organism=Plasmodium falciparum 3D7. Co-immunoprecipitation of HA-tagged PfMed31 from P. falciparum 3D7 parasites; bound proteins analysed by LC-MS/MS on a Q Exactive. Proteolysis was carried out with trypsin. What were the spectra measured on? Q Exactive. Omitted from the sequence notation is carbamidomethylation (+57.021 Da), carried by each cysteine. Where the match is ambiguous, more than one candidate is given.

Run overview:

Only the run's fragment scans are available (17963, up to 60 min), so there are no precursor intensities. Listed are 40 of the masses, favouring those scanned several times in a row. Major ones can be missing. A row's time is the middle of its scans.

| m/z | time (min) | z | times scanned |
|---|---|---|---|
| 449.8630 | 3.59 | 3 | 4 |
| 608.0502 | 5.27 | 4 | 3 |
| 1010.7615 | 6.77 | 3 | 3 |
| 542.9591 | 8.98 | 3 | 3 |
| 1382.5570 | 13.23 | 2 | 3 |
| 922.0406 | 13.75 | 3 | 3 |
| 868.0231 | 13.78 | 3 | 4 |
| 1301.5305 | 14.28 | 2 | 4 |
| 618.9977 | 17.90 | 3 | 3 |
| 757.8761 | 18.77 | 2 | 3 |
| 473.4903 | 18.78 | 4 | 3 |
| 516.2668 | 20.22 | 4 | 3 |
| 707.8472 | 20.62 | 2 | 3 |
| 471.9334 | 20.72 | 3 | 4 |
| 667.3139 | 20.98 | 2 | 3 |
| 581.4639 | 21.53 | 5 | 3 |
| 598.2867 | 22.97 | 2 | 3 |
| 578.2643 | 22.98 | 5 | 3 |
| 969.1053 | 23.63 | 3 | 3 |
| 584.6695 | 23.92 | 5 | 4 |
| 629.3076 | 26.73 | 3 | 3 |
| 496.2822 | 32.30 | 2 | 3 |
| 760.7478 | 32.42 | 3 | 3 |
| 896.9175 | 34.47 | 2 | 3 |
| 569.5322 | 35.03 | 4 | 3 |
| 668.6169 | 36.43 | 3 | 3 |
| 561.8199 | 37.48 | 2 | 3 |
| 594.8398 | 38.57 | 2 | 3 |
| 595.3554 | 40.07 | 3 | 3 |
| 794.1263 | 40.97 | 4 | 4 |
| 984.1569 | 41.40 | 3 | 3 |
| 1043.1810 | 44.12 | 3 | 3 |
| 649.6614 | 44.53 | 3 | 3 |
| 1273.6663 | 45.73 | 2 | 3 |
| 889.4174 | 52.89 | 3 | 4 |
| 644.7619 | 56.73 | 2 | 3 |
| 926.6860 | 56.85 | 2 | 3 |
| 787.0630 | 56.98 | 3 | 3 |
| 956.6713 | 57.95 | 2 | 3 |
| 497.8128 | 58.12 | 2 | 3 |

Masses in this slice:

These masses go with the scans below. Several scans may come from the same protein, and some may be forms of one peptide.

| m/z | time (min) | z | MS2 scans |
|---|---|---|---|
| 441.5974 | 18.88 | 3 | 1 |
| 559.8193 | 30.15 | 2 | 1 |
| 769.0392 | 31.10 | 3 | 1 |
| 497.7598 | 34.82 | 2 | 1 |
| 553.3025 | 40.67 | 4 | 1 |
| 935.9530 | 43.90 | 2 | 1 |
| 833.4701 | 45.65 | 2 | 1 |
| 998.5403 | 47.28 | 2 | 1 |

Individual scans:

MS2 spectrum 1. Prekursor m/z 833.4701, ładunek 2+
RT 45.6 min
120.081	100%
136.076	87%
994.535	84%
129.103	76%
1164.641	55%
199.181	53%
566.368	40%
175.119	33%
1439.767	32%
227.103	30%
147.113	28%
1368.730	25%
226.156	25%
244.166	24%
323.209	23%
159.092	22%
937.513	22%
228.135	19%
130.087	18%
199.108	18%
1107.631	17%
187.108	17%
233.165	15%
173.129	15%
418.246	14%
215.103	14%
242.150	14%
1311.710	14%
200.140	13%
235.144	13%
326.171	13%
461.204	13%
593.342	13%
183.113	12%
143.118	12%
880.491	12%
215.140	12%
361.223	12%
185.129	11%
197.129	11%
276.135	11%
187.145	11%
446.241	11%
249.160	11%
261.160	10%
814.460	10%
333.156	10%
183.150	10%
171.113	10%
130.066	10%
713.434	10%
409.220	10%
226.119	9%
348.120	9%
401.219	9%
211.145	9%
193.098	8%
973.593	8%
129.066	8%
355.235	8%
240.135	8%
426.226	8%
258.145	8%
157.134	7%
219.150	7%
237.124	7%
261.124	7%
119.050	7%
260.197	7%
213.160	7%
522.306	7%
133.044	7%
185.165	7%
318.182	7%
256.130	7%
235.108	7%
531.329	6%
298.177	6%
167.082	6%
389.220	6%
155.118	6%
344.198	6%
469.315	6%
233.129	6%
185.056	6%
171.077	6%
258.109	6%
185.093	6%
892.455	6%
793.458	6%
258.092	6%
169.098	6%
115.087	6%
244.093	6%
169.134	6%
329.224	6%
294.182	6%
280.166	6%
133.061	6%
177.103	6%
Hits:
- IIAGFGLGGSSIALFSR, probability 0.99
Ion assignments: immonium F (120.081); y1 (175.119); a2 (199.181); internal-GLG (228.135); internal-IAG (242.150); internal-AGF (276.135); internal-FGL (318.182); internal-AGFG (333.156); b4 (355.235); internal-IAGF (389.220); y3 (409.220); y4 (522.306); y5 (593.342); y7 (793.458); y8 (880.491); y9 (937.513); y10 (994.535); y12 (1164.641); y13 (1311.710); y14 (1368.730); y15 (1439.767)

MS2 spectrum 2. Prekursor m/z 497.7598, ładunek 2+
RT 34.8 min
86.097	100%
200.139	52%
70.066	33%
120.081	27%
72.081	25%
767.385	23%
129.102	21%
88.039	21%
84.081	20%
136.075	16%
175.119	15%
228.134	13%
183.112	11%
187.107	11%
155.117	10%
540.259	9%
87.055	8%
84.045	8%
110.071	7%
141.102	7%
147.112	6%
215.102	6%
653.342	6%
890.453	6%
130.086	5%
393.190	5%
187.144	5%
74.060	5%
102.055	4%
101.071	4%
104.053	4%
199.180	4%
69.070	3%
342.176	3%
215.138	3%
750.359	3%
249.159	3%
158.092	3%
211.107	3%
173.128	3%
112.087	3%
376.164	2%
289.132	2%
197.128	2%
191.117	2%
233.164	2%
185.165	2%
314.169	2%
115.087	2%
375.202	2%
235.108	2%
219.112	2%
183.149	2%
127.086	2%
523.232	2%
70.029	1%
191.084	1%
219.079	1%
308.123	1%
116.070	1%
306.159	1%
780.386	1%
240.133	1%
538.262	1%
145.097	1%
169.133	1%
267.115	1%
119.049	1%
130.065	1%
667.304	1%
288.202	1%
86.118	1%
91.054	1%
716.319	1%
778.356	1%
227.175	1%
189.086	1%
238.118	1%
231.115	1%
Hits:
- NINLFSMR, probability 0.95
Ion assignments: immonium L/I (86.097); a1 (87.055); immonium M (104.053); immonium R-NH3 (112.087); immonium F (120.081); y1-NH3 (158.092); y1 (175.119); internal-SM-CO (191.084); a2 (200.139); b2-NH3 (211.107); internal-SM (219.079); b2 (228.134); internal-FS (235.108); y2-NH3 (289.132); y2 (306.159); b3 (342.176); internal-NLF (375.202); y3-NH3 (376.164); y3 (393.190); y4-NH3 (523.232); y4 (540.259); y5 (653.342); y6-NH3 (750.359); y6 (767.385)

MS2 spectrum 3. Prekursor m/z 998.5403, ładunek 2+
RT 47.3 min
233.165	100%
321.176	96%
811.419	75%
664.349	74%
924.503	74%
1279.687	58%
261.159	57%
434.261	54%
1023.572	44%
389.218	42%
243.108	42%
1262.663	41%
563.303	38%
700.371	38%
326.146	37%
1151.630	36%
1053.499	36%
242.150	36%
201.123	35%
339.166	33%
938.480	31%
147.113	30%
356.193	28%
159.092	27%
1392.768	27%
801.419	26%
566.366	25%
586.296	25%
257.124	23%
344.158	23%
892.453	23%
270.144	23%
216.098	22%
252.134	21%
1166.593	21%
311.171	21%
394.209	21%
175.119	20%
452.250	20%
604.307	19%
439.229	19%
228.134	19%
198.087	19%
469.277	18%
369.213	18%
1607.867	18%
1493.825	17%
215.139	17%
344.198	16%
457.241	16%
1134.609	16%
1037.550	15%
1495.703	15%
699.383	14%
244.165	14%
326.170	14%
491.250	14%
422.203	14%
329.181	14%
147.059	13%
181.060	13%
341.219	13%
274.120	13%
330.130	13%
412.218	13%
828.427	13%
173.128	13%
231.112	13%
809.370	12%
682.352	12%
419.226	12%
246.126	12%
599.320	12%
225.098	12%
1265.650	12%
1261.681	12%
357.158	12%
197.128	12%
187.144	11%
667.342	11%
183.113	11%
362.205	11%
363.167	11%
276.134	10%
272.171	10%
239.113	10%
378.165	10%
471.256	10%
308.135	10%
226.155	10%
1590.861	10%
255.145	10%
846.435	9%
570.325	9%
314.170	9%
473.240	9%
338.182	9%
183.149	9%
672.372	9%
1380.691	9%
Hits:
- FLQNTIQQVLFTEISSK, probability 0.99
Ion assignments: y1 (147.113); internal-IS-CO (173.128); internal-IS-H2O (183.113); internal-TI-CO (187.144); internal-TI-H2O (197.128); internal-NT-H2O (198.087); internal-IS (201.123); internal-TI (215.139); internal-NT (216.098); internal-QV (228.134); a2 (233.165); internal-LQ (242.150); internal-QN (243.108); internal-QQ (257.124); b2 (261.159); internal-NTI-H2O (311.171); y3 (321.176); internal-QNT-H2O (326.146); internal-NTI (329.181); internal-QVL (341.219); internal-QNT (344.158); internal-LFT-H2O (344.198); internal-LQN (356.193); internal-LFT (362.205); internal-FTE (378.165); b3 (389.218); y4 (434.261); internal-LQNT (457.241); internal-IQQV (469.277); internal-TIQQ (471.256); internal-LFTE (491.250); y5 (563.303); b5-H2O (586.296); b5 (604.307); y6 (664.349); b6-H2O (699.383); b6-NH3 (700.371); y7 (811.419); b7-NH3 (828.427); y8 (924.503); y9 (1023.572); y10-NH3 (1134.609); y10 (1151.630); y11-H2O (1261.681); y11-NH3 (1262.663); y11 (1279.687); y12 (1392.768); y13 (1493.825); y14 (1607.867)

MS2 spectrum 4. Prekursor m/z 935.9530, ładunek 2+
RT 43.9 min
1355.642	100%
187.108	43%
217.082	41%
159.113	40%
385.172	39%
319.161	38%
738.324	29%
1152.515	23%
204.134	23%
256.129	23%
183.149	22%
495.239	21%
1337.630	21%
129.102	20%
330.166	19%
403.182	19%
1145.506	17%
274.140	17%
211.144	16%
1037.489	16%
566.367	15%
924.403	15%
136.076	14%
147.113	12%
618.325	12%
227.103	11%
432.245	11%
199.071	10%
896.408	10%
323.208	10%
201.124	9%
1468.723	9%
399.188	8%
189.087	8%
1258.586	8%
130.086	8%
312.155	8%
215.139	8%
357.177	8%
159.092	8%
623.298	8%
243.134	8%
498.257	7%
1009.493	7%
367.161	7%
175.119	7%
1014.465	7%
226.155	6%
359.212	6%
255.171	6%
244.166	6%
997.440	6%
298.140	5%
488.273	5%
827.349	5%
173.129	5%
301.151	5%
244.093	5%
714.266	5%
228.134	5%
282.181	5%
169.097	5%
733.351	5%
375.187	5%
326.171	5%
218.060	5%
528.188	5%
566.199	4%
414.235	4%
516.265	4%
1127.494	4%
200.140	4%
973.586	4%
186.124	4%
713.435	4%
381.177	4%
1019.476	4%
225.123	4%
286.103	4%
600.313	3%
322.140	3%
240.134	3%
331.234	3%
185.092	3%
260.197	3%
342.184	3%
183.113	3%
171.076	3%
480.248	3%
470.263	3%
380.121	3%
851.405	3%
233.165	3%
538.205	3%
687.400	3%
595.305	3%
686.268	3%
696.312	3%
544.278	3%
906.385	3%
Hits: no confident match

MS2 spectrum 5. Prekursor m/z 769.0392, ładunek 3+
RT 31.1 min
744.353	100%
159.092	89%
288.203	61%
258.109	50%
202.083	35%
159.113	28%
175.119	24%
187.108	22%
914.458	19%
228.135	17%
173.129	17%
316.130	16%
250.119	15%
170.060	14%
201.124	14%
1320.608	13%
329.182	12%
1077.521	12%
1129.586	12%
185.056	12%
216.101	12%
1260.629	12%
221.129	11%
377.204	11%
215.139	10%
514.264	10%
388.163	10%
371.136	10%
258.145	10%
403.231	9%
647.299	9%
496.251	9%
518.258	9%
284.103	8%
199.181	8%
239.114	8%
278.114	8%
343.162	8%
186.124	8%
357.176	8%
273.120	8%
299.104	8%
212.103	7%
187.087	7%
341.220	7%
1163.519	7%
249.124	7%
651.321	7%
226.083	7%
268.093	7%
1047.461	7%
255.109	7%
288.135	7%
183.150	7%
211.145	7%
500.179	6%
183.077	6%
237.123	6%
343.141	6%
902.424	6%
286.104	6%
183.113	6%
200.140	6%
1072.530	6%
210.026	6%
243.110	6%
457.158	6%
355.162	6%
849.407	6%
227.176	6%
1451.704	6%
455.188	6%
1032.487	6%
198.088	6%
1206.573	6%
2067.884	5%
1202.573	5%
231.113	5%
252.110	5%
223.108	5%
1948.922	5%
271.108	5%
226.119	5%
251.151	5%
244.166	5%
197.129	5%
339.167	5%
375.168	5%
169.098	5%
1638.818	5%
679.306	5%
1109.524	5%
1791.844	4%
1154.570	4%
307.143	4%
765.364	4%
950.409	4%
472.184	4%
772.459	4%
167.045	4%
Hits:
- AADVGADLSGKNEYGIPEDDIR, probability 0.99
Ion assignments: y1 (175.119); internal-VGA (228.135); b3 (258.109); internal-LSG (258.145); y2 (288.203); a4 (329.182); b4-H2O (339.167); internal-ADVG (343.162); b4 (357.176); y3 (403.231); internal-PEDD (457.158); y4 (518.258); y5 (647.299); y6 (744.353); y16-NH3 2+ (902.424); y8 (914.458); y9 (1077.521); y10 (1206.573); y11 (1320.608); y18 (1948.922)

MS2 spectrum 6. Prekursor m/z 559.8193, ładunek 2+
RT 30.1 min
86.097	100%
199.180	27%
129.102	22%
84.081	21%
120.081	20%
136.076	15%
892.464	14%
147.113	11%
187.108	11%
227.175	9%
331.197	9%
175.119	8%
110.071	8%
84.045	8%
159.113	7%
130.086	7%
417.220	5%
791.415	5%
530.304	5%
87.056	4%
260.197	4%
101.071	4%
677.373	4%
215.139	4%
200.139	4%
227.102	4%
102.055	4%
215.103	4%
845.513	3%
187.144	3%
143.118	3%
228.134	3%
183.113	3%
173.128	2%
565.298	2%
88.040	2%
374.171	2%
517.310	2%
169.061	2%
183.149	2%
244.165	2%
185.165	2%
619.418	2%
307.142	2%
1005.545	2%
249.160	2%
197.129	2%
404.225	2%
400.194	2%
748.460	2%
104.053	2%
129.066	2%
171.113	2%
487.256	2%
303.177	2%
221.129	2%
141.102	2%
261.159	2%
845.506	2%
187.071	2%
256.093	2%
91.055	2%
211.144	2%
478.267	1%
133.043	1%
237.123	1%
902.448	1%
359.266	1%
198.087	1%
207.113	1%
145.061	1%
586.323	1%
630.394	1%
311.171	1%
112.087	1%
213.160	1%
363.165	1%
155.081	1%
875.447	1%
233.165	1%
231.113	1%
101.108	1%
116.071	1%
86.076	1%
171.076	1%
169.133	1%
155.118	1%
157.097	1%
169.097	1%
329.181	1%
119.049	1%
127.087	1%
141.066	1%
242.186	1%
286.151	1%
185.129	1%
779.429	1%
Hits:
- ILTNFLNQR, probability 0.99
Ion assignments: immonium Q-NH3 (84.045); immonium L/I (86.097); immonium N (87.056); immonium Q (101.071); immonium R-NH3 (112.087); immonium F (120.081); y1 (175.119); internal-LT-CO (187.144); internal-LT-H2O (197.129); a2 (199.180); internal-LN-CO (200.139); internal-LT (215.139); b2 (227.175); internal-LN (228.134); internal-FL-CO (233.165); internal-FL (261.159); y2-NH3 (286.151); y2 (303.177); internal-LTN-H2O (311.171); internal-LTN (329.181); internal-TNF (363.165); y3-NH3 (400.194); y3 (417.220); y4 (530.304); y5 (677.373); y6 (791.415); y7 (892.464); y8 (1005.545)

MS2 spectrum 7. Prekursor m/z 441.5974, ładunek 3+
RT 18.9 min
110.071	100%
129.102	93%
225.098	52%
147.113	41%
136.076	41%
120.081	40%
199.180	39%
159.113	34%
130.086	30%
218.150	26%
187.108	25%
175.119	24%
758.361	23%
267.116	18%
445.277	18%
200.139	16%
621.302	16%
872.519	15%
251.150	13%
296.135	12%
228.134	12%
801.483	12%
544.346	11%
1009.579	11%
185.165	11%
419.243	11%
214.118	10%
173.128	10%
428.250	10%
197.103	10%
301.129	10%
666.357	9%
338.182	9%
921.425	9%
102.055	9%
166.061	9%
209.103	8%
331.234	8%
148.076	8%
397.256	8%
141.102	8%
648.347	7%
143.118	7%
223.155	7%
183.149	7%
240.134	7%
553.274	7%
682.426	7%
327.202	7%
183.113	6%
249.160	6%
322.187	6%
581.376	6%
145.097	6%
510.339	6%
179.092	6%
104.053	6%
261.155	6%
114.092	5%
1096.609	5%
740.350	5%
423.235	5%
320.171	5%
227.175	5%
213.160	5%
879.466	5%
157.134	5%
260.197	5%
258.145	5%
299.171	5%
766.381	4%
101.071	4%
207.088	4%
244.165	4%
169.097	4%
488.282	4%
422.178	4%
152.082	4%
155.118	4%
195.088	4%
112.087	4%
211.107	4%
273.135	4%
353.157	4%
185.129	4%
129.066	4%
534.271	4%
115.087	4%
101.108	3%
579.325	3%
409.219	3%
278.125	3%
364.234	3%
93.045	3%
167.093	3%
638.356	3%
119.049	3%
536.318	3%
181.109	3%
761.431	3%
Hits:
- LISHAGSLVNLAK, probability 0.99
Ion assignments: immonium K (101.108); immonium H (110.071); y1-H2O (129.102); y1-NH3 (130.086); y1 (147.113); a2 (199.180); y2-H2O (200.139); y2 (218.150); b2 (227.175); internal-GSL-H2O (240.134); internal-GSL (258.145); internal-SHA-H2O (278.125); internal-SHA (296.135); internal-NLA (299.171); internal-ISH-H2O (320.171); internal-LVN (327.202); y3 (331.234); internal-ISH (338.182); internal-SHAG (353.157); internal-ISHA (409.219); y4-NH3 (428.250); y4 (445.277); y5 (544.346); b6 (579.325); b7-H2O (648.347); b7 (666.357); b8-H2O (761.431); y8 (801.483); y9 (872.519); y10 (1009.579); y11 (1096.609)
Probable second peptide in the scan: VSVIYHSDMIR (3+), giving y1 (175.119); b2 (187.108); y3 (419.243); y4 (534.271); y5 (621.302); y6 (758.361); y7 (921.425)

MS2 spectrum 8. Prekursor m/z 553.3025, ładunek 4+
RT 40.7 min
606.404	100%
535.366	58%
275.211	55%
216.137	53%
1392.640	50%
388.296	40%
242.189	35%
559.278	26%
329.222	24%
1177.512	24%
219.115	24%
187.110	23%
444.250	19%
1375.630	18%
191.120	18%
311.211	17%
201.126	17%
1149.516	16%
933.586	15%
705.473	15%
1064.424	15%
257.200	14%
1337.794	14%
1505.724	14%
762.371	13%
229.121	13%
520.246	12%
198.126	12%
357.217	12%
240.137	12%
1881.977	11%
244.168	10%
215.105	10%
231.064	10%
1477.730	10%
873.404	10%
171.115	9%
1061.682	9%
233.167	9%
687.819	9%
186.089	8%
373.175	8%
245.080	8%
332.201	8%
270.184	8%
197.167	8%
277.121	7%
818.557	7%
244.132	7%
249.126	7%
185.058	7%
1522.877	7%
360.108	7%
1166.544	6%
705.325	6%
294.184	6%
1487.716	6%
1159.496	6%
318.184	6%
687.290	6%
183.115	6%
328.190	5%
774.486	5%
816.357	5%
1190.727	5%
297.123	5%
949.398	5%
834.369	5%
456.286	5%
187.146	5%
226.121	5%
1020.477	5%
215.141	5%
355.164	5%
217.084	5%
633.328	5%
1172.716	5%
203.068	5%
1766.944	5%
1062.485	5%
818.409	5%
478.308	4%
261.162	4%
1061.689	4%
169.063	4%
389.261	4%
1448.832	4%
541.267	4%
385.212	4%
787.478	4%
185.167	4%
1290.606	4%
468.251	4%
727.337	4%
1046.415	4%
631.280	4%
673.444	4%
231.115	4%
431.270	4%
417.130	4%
Hits: not identified

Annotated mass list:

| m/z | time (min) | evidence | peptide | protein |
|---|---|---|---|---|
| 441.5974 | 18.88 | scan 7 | LISHAGSLVNLAK | Nucleolar protein 56 (Q8III3) |
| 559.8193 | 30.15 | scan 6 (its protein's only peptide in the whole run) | ILTNFLNQR | ATP-dependent RNA helicase (Q8I1X9) (rests on one peptide) |
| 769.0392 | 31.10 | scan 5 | AADVGADLSGKNEYGIPEDDIR | H(+)-exporting diphosphatase (Q8IKR1) |
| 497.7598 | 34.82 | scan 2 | NINLFSMR | Nucleolar protein 56 (Q8III3) |
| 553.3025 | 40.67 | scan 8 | unknown | - |
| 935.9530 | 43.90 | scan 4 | unknown | - |
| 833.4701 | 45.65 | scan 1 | IIAGFGLGGSSIALFSR | H(+)-exporting diphosphatase (Q8IKR1) |
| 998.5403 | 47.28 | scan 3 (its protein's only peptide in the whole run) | FLQNTIQQVLFTEISSK | Threonylcarbamoyladenosine tRNA methylthiotransferase (C6KT59) (rests on one peptide) |

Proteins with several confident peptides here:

- Scans 1 and 5: 2 peptides of H(+)-exporting diphosphatase (PF3D7_1456800, Q8IKR1). These scans cover residues 179-195 and 204-225 of its 717 residues.
- Scans 2 and 7: 2 peptides of Nucleolar protein 56 (PF3D7_1118500, Q8III3). These scans cover residues 182-189 and 310-322 of its 594 residues.